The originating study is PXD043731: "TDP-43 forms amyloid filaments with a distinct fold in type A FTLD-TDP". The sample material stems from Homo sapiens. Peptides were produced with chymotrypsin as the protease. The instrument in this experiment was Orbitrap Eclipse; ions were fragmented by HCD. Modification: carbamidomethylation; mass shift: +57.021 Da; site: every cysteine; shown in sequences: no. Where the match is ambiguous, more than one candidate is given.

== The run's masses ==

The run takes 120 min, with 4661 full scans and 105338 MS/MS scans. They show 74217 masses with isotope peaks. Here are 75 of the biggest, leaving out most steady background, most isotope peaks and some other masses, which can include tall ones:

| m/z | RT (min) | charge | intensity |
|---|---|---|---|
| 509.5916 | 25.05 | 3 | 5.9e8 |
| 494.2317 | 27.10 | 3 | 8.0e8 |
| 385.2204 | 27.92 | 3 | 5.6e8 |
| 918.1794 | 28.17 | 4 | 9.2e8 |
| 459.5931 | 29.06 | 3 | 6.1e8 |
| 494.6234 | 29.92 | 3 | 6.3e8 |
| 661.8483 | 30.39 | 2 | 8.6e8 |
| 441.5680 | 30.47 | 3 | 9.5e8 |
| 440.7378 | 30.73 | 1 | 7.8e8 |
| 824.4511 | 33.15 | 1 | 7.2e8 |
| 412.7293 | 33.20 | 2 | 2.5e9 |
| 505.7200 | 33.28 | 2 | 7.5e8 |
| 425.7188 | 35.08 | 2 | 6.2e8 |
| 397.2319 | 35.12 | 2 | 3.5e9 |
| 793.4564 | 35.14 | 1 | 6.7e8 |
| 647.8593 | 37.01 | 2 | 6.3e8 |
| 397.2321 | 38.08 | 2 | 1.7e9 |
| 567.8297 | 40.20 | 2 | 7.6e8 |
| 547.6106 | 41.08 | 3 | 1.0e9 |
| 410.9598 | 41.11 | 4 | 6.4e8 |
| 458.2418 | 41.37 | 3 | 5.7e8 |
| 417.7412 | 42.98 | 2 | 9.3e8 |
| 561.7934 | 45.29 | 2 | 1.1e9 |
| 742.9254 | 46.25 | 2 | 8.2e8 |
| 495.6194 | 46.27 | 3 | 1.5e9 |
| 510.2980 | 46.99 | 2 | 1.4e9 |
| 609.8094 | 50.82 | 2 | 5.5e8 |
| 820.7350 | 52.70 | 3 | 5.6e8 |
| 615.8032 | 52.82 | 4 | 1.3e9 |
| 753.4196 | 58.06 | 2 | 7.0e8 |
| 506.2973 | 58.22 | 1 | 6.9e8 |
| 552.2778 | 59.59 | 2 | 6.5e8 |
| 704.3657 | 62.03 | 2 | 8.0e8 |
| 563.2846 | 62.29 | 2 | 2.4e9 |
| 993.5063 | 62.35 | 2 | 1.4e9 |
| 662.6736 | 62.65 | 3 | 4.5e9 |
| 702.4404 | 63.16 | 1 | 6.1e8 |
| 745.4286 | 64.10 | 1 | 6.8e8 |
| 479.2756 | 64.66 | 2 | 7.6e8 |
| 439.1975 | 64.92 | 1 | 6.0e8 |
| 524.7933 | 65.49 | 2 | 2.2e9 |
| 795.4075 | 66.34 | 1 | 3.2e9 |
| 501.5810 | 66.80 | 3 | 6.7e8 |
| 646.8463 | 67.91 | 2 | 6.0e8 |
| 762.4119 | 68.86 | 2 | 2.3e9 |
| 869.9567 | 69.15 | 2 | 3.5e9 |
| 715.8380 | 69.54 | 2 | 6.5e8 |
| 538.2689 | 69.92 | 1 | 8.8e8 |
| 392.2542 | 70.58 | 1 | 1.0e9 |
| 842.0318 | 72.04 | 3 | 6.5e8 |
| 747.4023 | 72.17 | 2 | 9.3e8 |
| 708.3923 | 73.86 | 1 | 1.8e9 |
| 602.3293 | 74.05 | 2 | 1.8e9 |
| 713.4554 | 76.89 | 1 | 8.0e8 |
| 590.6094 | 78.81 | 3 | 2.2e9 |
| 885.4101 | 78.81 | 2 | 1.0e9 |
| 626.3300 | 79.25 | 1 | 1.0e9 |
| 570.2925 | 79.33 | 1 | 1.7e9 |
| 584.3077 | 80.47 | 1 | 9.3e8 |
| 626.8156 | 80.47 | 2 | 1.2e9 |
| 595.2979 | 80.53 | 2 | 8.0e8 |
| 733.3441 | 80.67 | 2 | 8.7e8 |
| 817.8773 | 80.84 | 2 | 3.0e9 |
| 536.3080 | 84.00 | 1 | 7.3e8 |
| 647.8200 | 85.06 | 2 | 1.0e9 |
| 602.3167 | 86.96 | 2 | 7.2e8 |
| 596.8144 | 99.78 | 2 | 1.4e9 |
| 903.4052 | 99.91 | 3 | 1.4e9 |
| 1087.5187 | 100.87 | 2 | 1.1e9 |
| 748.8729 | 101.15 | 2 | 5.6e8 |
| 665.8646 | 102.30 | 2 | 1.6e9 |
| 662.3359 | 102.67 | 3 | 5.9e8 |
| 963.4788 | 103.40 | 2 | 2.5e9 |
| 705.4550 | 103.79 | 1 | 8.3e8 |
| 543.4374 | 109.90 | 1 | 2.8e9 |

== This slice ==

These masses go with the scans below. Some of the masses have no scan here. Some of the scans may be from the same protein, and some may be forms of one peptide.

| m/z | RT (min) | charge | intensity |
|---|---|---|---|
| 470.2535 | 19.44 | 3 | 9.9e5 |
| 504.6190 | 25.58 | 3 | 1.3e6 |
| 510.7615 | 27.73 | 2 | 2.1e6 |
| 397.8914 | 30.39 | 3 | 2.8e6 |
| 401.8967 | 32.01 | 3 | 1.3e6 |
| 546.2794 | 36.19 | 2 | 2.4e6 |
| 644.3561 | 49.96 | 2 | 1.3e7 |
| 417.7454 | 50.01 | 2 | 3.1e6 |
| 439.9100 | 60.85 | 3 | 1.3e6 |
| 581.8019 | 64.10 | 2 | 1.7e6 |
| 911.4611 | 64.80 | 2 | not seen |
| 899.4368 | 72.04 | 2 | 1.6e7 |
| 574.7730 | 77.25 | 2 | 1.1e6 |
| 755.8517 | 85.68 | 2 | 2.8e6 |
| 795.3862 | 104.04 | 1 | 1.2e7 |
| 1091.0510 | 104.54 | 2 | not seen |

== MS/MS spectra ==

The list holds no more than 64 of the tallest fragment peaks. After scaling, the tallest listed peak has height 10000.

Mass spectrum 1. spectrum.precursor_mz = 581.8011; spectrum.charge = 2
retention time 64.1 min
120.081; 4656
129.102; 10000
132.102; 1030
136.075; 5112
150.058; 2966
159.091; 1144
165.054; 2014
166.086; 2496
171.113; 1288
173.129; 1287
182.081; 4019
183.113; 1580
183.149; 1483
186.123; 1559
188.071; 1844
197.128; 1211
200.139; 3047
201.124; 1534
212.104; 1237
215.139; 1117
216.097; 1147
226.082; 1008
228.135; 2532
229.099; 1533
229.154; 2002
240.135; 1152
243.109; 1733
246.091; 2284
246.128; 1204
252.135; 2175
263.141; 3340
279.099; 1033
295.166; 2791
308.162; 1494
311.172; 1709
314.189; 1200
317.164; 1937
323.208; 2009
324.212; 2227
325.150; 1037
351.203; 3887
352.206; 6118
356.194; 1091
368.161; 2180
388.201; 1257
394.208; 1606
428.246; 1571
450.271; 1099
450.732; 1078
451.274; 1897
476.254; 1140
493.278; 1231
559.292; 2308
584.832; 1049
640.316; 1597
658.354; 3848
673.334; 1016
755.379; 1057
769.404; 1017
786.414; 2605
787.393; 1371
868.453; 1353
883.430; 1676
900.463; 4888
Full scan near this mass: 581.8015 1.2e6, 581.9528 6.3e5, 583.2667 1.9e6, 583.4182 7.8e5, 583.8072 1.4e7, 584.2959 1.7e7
Annotated peaks: 150.058 [y1] | 171.113 [b2] | 263.141 [y2] | 428.246 [b4] | 450.732 [b8++] | 559.292 [b5] | 658.354 [b6] | 769.404 [b7-NH3] | 786.414 [b7] | 883.430 [b8-NH3] | 900.463 [b8]
Top hit: LGKEMVQNLM
Probability correct: 99%

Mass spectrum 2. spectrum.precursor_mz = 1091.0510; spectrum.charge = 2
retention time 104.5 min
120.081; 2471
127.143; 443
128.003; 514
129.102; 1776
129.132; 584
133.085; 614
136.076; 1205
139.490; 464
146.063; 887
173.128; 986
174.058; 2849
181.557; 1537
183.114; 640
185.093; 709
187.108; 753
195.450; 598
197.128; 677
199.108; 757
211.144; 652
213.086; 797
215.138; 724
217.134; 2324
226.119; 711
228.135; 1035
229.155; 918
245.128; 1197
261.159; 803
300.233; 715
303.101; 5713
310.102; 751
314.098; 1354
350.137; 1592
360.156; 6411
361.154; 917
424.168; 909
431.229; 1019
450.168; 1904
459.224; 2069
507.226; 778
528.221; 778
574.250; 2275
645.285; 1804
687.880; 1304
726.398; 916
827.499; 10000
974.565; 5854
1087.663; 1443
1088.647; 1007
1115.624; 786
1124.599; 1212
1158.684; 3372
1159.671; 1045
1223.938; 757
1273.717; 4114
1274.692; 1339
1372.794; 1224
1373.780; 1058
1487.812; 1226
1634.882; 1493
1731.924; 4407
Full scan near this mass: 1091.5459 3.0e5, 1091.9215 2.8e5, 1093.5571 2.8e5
Annotated peaks: 120.081 [F immonium] | 146.063 [a1] | 174.058 [b1] | 197.128 [internal IT-H2O] | 215.138 [internal IT] | 217.134 [internal FP-CO] | 245.128 [internal FP] | 261.159 [internal LF] | 303.101 [b2] | 360.156 [internal PFD] | 450.168 [b3] | 459.224 [internal PFDV] | 507.226 [internal FPFD] | 574.250 [internal PFDVD] | 645.285 [internal PFDVDA] | 827.499 [y7] | 974.565 [y8] | 1087.663 [y9] | 1158.684 [y10] | 1273.717 [y11] | 1372.794 [y12] | 1487.812 [y13] | 1634.882 [y14] | 1731.924 [y15]
Top hit: [Acetyl]-MEFPFDVDALFPERITVL
Probability correct: 99%

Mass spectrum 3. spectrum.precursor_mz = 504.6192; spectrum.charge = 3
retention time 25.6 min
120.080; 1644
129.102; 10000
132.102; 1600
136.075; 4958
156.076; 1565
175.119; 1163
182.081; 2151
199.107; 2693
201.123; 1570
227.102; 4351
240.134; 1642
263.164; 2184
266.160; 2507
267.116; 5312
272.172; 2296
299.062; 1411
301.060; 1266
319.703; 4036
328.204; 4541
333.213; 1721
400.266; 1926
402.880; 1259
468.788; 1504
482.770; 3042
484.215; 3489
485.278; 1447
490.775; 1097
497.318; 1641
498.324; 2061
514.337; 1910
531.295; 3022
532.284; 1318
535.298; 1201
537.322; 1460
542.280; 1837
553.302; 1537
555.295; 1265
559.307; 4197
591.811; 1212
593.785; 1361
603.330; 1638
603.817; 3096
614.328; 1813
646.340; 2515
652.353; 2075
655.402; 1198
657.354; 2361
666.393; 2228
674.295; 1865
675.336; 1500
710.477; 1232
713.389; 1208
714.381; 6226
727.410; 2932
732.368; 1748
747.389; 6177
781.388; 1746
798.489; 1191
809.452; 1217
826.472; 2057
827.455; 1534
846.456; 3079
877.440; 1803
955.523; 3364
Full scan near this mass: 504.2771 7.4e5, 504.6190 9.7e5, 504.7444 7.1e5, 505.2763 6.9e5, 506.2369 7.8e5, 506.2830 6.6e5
Annotated peaks: 129.102 [y1-H2O] | 266.160 [b2] | 333.213 [y3] | 535.298 [b5-H2O] | 542.280 [y5-NH3] | 559.307 [y5] | 646.340 [y6] | 666.393 [b6] | 747.389 [y7] | 846.456 [y8]
Top hit: HKTSVIVTSPESVK
Probability correct: 99%

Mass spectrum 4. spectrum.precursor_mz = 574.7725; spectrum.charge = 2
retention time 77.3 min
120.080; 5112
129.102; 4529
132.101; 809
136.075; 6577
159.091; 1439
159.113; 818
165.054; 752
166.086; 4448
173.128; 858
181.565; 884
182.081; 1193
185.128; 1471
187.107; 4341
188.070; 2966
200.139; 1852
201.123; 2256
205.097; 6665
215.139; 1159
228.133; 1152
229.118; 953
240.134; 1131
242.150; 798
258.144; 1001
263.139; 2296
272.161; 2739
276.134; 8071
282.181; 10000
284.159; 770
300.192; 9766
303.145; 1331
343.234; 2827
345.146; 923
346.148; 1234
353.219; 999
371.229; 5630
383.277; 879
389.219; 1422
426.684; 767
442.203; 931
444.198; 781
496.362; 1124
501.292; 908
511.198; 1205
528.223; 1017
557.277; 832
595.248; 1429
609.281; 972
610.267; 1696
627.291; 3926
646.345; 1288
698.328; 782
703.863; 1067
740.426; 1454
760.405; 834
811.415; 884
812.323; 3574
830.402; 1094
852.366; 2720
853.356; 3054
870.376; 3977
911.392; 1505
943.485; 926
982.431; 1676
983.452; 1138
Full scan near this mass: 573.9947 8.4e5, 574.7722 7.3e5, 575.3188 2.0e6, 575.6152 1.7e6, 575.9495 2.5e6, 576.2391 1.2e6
Annotated peaks: 120.080 [F immonium] | 166.086 [y1] | 228.133 [internal VAG] | 276.134 [b2] | 426.684 [b8-H2O++] | 511.198 [b4-NH3] | 528.223 [b4] | 609.281 [b5-H2O] | 610.267 [b5-NH3] | 627.291 [b5] | 698.328 [b6] | 852.366 [b8-H2O] | 853.356 [b8-NH3] | 870.376 [b8] | 983.452 [b9]
Top hit: QFHDVAGDIF
Probability correct: 99%

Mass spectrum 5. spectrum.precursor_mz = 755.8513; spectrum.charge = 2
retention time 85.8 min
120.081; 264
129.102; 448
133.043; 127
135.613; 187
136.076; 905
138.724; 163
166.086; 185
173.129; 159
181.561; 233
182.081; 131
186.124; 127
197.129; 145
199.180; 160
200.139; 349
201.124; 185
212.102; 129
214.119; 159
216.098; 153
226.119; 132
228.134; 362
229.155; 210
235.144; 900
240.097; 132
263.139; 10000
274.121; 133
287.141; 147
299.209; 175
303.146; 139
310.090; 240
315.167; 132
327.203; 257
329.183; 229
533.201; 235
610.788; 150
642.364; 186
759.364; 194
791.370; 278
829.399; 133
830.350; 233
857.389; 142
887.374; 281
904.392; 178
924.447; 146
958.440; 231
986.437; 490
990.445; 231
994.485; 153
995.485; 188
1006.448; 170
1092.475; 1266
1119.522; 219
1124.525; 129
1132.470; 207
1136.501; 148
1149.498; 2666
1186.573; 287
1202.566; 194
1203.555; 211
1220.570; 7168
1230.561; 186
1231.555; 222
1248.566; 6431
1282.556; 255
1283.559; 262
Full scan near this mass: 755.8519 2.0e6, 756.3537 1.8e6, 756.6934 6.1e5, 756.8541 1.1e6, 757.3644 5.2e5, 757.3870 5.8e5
Annotated peaks: 120.081 [F immonium] | 136.076 [Y immonium] | 166.086 [y1] | 197.129 [internal VP] | 235.144 [a2] | 263.139 [b2] | 791.370 [b6] | 1092.475 [b8] | 1119.522 [y9] | 1132.470 [b9-NH3] | 1149.498 [b9] | 1220.570 [a10] | 1230.561 [b10-H2O] | 1231.555 [b10-H2O 13C] | 1248.566 [b10]
Top hit: YVENERWDGVPF
Probability correct: 99%

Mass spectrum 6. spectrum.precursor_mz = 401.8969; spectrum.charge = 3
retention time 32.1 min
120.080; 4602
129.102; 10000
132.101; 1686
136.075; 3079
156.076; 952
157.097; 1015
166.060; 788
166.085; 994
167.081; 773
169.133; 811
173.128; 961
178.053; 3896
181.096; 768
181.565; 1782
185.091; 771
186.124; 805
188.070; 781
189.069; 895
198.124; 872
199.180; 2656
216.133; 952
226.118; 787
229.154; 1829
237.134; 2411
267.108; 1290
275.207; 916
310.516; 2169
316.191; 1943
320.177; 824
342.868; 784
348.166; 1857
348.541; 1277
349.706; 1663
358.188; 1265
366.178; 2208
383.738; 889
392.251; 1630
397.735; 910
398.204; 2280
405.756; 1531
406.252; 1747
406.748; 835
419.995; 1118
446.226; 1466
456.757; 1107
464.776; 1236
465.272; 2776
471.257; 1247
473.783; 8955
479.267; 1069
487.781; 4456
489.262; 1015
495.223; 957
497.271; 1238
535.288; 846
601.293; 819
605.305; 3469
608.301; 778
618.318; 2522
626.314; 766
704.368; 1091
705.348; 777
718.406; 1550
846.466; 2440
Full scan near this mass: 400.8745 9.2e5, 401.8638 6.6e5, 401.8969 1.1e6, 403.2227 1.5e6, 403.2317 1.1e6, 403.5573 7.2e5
Annotated peaks: 129.102 [y1-H2O] | 199.180 [a2] | 275.207 [y2] | 316.191 [y6++] | 489.262 [y10++] | 718.406 [y7] | 846.466 [y9]
Top hit: IIMGASGDLAKK
Probability correct: 90%

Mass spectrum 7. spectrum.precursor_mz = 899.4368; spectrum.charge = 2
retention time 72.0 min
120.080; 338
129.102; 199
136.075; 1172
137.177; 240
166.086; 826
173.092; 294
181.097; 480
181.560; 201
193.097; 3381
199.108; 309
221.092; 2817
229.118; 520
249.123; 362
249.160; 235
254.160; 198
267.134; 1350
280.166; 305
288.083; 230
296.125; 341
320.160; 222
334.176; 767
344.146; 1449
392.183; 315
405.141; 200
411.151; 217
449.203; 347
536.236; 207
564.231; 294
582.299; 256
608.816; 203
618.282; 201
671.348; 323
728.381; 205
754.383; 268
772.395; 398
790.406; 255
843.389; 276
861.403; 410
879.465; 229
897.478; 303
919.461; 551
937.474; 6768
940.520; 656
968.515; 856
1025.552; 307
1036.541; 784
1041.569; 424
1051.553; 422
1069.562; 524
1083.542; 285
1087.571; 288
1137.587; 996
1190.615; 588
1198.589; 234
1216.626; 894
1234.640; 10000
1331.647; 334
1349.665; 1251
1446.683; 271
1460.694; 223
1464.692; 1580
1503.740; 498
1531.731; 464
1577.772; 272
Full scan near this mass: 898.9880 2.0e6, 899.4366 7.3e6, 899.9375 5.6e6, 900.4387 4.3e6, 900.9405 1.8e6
Annotated peaks: 120.080 [F immonium] | 136.075 [Y immonium] | 166.086 [y1] | 173.092 [internal TA] | 181.097 [internal PT-H2O] | 193.097 [a2] | 199.108 [internal PT] | 221.092 [b2] | 229.118 [internal LD] | 249.123 [y2-H2O] | 254.160 [internal PR] | 267.134 [y2] | 320.160 [y3-H2O] | 334.176 [b3] | 344.146 [internal LDD] | 392.183 [internal YLD] | 449.203 [b4] | 536.236 [a5] | 564.231 [b5] | 608.816 [y12-H2O++] | 843.389 [b8-H2O] | 861.403 [b8] | 919.461 [y9-H2O] | 937.474 [y9] | 1036.541 [y10] | 1137.587 [y11] | 1216.626 [y12-H2O] | 1234.640 [y12] | 1331.647 [y13-H2O] | 1349.665 [y13] | 1446.683 [y14-H2O] | 1460.694 [b14] | 1464.692 [y14] | 1503.740 [a15] | 1531.731 [b15] | 1577.772 [y15]
Top hit: GYLDDPTVPRGSTTATF
Probability correct: 99%

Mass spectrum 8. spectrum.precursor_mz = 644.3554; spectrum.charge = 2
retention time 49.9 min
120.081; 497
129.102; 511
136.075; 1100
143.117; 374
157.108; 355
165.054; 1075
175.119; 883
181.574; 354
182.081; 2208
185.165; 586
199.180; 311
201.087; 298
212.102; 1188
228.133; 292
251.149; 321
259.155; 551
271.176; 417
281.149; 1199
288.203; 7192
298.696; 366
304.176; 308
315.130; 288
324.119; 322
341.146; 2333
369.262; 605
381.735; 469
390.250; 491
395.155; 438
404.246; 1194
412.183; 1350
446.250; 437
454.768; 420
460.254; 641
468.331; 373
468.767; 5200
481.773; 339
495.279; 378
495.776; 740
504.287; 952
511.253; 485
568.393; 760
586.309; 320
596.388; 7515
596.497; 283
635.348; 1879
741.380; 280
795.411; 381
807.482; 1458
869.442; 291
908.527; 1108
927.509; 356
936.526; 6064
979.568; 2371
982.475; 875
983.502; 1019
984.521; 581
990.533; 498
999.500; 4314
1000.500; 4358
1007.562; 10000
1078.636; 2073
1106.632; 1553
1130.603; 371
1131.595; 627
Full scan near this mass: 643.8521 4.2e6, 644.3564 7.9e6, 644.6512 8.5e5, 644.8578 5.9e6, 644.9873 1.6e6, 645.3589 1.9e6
Annotated peaks: 136.075 [Y immonium] | 182.081 [y1] | 185.165 [a2] | 201.087 [internal EA] | 212.102 [internal PN] | 228.133 [internal VQ] | 281.149 [y2] | 298.696 [b5++] | 315.130 [internal NEA] | 341.146 [internal PNE] | 369.262 [b3] | 404.246 [b7++] | 412.183 [internal PNEA] | 460.254 [b8-NH3++] | 468.331 [b4] | 468.767 [b8++] | 495.279 [b9-H2O++] | 495.776 [b9-NH3++] | 504.287 [b9++] | 511.253 [internal PNEAV] | 568.393 [a5] | 586.309 [y10-NH3++] | 596.388 [b5] | 635.348 [parent-H2O++] | 807.482 [b7] | 908.527 [a8] | 936.526 [b8] | 979.568 [a9] | 990.533 [b9-NH3] | 1007.562 [b9] | 1078.636 [a10] | 1106.632 [b10]
Top hit: VIRVQPNEAVY
Probability correct: 99%

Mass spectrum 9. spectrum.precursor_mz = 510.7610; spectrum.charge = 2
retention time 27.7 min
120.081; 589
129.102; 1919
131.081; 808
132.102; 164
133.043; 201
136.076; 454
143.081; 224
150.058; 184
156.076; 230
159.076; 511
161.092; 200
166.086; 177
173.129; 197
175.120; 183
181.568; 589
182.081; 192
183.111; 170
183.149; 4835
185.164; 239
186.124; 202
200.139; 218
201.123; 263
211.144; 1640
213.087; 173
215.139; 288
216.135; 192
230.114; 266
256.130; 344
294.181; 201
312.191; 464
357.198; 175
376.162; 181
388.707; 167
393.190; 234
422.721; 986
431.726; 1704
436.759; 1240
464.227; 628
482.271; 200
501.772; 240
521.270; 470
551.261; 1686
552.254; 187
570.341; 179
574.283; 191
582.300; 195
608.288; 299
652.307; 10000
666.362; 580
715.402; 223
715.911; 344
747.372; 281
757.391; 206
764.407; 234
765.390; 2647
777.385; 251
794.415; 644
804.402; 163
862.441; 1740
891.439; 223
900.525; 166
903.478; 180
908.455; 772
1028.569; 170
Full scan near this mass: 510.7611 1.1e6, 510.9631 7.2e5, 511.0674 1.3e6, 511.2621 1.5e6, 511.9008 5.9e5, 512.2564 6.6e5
Annotated peaks: 131.081 [a2] | 150.058 [y1] | 159.076 [b2] | 183.149 [internal PI-CO] | 211.144 [internal PI] | 215.139 [internal IT] | 256.130 [b3] | 294.181 [internal PIT-H2O] | 312.191 [internal PIT] | 376.162 [y3-NH3] | 393.190 [y3] | 422.721 [y8-H2O++] | 431.726 [y8++] | 464.227 [y4] | 551.261 [y5] | 652.307 [y6] | 747.372 [y7-H2O] | 765.390 [y7] | 862.441 [y8]
Top hit: SAPITSASRM
Probability correct: 99%

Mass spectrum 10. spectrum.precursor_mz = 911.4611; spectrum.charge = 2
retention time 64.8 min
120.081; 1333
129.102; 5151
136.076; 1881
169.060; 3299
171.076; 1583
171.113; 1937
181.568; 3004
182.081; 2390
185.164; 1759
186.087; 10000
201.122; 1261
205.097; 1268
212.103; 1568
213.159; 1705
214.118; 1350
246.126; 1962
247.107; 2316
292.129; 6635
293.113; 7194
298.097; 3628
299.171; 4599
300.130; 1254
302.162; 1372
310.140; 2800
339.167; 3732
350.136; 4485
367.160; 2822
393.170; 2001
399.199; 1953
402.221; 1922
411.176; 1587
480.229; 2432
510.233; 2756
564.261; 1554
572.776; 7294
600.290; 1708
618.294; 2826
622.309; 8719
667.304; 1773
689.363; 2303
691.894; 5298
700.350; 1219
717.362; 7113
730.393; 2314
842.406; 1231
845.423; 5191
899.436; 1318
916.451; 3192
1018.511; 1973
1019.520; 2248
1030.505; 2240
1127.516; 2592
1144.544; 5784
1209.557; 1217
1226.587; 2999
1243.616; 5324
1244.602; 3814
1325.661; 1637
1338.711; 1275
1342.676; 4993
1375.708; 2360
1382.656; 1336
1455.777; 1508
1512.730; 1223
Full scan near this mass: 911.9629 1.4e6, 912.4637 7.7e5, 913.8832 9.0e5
Annotated peaks: 136.076 [Y immonium] | 171.113 [internal LG] | 182.081 [y1] | 185.164 [internal VL-CO] | 186.087 [internal AN] | 201.122 [internal IS] | 213.159 [internal VL] | 214.118 [internal NV] | 292.129 [y2-H2O] | 293.113 [y2-NH3] | 299.171 [internal VQA] | 300.130 [internal ANN] | 310.140 [y2] | 350.136 [y3-NH3] | 367.160 [y3] | 399.199 [internal ANNV] | 402.221 [b3] | 564.261 [b10-NH3++] | 572.776 [b10++] | 600.290 [b5-H2O] | 618.294 [b5] | 622.309 [b11++] | 689.363 [a6] | 717.362 [b6] | 845.423 [b7] | 899.436 [b8-NH3] | 916.451 [b8] | 1030.505 [b9] | 1127.516 [b10-NH3] | 1144.544 [b10] | 1226.587 [b11-NH3] | 1243.616 [b11] | 1325.661 [b12-NH3] | 1342.676 [b12] | 1455.777 [b13]
Top hit: KCISEVQANNVVLGQY
Probability correct: 99%

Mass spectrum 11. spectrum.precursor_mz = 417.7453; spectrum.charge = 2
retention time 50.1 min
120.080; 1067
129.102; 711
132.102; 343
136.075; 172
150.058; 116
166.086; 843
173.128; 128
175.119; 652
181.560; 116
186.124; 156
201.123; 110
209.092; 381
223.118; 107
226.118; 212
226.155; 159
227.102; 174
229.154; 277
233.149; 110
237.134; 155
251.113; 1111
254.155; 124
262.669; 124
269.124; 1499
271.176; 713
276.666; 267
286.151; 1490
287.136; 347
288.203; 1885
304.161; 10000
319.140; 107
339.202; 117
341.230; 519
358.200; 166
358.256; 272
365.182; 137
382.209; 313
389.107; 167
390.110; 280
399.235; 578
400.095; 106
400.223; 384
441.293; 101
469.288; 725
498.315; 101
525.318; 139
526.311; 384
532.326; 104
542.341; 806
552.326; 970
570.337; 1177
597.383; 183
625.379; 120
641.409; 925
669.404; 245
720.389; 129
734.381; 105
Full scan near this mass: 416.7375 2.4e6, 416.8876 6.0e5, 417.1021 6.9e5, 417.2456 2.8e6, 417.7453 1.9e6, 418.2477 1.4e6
Annotated peaks: 120.080 [F immonium] | 166.086 [y1] | 276.666 [b5-H2O++] | 341.230 [b3] | 441.293 [a4] | 469.288 [b4] | 542.341 [a5] | 552.326 [b5-H2O] | 570.337 [b5] | 641.409 [a6] | 669.404 [b6]
Top hit: RALQTVF
Probability correct: 95%

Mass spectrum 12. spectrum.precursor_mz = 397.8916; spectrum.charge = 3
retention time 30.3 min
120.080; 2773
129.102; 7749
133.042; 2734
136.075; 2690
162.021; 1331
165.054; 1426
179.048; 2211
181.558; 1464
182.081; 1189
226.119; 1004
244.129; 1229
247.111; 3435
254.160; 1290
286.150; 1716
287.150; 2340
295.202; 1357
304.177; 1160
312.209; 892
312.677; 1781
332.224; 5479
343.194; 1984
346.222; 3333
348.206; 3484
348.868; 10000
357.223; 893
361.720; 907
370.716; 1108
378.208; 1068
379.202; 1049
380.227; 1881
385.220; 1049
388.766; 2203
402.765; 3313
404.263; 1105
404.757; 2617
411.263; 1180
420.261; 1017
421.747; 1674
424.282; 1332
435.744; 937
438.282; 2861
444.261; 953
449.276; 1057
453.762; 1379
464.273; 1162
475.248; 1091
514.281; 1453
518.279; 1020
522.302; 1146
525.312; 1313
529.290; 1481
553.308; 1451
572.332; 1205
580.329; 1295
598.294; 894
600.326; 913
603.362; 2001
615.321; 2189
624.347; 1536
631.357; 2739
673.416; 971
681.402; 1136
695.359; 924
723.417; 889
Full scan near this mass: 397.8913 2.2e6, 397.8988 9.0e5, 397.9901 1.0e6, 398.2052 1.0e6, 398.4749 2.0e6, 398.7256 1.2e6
Annotated peaks: 120.080 [F immonium] | 286.150 [b2] | 304.177 [y2-H2O] | 357.223 [a3] | 379.202 [b6++] | 385.220 [b3] | 435.744 [b7++] | 453.762 [y7++] | 518.279 [y8++] | 522.302 [y4]
Top hit: REVRESIRF
Probability correct: 90%

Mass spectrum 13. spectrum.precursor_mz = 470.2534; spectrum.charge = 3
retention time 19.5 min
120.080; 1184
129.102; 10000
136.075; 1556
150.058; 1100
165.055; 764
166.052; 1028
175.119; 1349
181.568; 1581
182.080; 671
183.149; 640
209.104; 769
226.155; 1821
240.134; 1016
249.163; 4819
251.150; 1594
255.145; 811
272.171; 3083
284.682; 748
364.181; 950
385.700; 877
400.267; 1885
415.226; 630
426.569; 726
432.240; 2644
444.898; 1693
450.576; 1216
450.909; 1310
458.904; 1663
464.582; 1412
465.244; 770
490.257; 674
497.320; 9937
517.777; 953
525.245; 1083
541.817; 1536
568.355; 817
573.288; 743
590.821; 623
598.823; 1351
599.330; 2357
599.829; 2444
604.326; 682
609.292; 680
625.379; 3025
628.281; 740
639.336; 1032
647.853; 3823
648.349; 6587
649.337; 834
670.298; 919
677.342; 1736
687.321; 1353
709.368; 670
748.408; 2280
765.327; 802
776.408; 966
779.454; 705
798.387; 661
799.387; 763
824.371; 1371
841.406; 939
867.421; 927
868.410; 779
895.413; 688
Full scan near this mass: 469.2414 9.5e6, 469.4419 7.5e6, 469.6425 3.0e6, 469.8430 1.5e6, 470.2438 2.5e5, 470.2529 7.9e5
Annotated peaks: 120.080 [F immonium] | 175.119 [y1] | 226.155 [internal PK] | 249.163 [y4++] | 255.145 [y2-NH3] | 272.171 [y2] | 284.682 [y5++] | 400.267 [y3] | 432.240 [y12+++] | 464.582 [parent-NH3+++] | 497.320 [y4] | 541.817 [y10++] | 568.355 [y5] | 590.821 [y11-NH3++] | 599.330 [y11++] | 599.829 [y11++ 13C] | 625.379 [y6] | 639.336 [y12-NH3++] | 647.853 [y12++] | 670.298 [b6-NH3] | 687.321 [b6] | 779.454 [y8] | 824.371 [b8-NH3] | 841.406 [b8] | 895.413 [b9-NH3]
Top hit: NPDRFGPGAPKPR
Probability correct: 99%

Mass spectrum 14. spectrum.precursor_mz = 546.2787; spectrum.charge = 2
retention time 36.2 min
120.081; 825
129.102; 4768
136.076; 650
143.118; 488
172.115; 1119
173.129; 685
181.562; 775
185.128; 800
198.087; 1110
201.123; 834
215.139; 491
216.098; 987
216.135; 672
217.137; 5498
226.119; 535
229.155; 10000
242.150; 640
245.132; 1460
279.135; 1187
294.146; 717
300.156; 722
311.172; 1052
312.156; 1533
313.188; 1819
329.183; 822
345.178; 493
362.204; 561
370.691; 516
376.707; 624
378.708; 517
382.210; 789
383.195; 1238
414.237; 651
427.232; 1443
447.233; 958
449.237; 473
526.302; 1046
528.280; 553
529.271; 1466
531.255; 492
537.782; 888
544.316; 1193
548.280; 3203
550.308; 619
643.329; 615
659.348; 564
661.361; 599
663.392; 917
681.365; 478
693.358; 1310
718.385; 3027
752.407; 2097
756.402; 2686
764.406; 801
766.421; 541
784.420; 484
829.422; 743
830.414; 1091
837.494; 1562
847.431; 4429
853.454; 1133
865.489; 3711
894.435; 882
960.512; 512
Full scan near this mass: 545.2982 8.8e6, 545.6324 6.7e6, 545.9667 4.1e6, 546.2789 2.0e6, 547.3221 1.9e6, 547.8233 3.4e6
Annotated peaks: 217.137 [a2] | 245.132 [b2] | 300.156 [internal LEG] | 447.233 [y4] | 531.255 [y5-NH3] | 548.280 [y5] | 661.361 [y6] | 718.385 [y7] | 829.422 [y8-H2O] | 847.431 [y8] | 960.512 [y9]
Top hit: MLEGITASRN
Probability correct: 99%

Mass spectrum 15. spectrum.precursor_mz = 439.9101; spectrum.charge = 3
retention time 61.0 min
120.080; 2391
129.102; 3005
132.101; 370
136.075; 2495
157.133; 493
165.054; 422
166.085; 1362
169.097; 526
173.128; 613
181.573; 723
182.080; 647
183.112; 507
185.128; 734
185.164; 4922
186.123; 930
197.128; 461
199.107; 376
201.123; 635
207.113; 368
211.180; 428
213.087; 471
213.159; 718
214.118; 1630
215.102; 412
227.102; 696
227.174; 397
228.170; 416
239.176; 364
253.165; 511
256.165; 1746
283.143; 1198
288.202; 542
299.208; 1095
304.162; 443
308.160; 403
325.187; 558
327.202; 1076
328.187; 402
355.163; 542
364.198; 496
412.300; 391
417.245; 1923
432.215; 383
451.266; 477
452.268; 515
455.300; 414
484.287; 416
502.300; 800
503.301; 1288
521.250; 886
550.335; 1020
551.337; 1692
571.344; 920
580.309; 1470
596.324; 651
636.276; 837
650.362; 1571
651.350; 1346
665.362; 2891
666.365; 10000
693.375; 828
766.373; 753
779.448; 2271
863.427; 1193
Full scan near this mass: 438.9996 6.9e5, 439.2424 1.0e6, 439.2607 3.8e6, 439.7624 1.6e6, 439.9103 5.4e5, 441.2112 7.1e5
Annotated peaks: 132.101 [y1] | 136.075 [Y immonium] | 186.123 [a2] | 214.118 [b2] | 288.202 [y2] | 325.187 [b3-NH3] | 417.245 [y3] | 432.215 [y7++] | 455.300 [b4] | 580.309 [y4] | 651.350 [y5] | 766.373 [y6] | 863.427 [y7]
Top hit: NVKLPDAYERL
Probability correct: 99%

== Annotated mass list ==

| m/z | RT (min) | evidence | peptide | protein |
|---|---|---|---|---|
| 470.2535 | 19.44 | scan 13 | NPDRFGPGAPKPR | CYP46A1 |
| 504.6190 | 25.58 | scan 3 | HKTSVIVTSPESVK | CYP46A1 |
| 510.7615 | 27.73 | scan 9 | SAPITSASRM | ATAT1 |
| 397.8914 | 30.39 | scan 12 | REVRESIRF | CYP46A1 |
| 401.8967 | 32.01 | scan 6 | IIMGASGDLAKK | G6PD |
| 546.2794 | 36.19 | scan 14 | MLEGITASRN | CYP46A1 |
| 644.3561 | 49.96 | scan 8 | VIRVQPNEAVY | G6PD |
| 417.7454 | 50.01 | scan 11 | RALQTVF | CYP46A1 |
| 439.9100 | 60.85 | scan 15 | NVKLPDAYERL | G6PD |
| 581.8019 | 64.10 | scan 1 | LGKEMVQNLM | G6PD |
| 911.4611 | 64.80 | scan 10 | KCISEVQANNVVLGQY | G6PD |
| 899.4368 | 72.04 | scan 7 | GYLDDPTVPRGSTTATF | G6PD |
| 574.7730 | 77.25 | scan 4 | QFHDVAGDIF | G6PD |
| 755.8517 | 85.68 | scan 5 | YVENERWDGVPF | G6PD |
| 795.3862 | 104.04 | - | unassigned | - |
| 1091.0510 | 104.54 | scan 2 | [Acetyl]-MEFPFDVDALFPERITVL | ATAT1 |

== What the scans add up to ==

- Scans 1, 4, 5, 6, 7, 8, 10 and 15: 8 peptides of Glucose-6-phosphate 1-dehydrogenase (G6PD, P11413). These scans cover residues 35-46, 203-212, 293-308, 321-337, 343-354, 372-381, 391-401 and 430-440 of its 515 residues.
- Scans 2 and 9: 2 peptides of Alpha-tubulin N-acetyltransferase 1 (ATAT1, Q5SQI0). These scans cover residues 1-18 and 61-70 of its 421 residues.
- Scans 3, 11, 12, 13 and 14: 5 peptides of Cholesterol 24-hydroxylase (CYP46A1, Q9Y6A2). These scans cover residues 81-94, 110-116, 218-227, 241-249 and 412-424 of its 500 residues.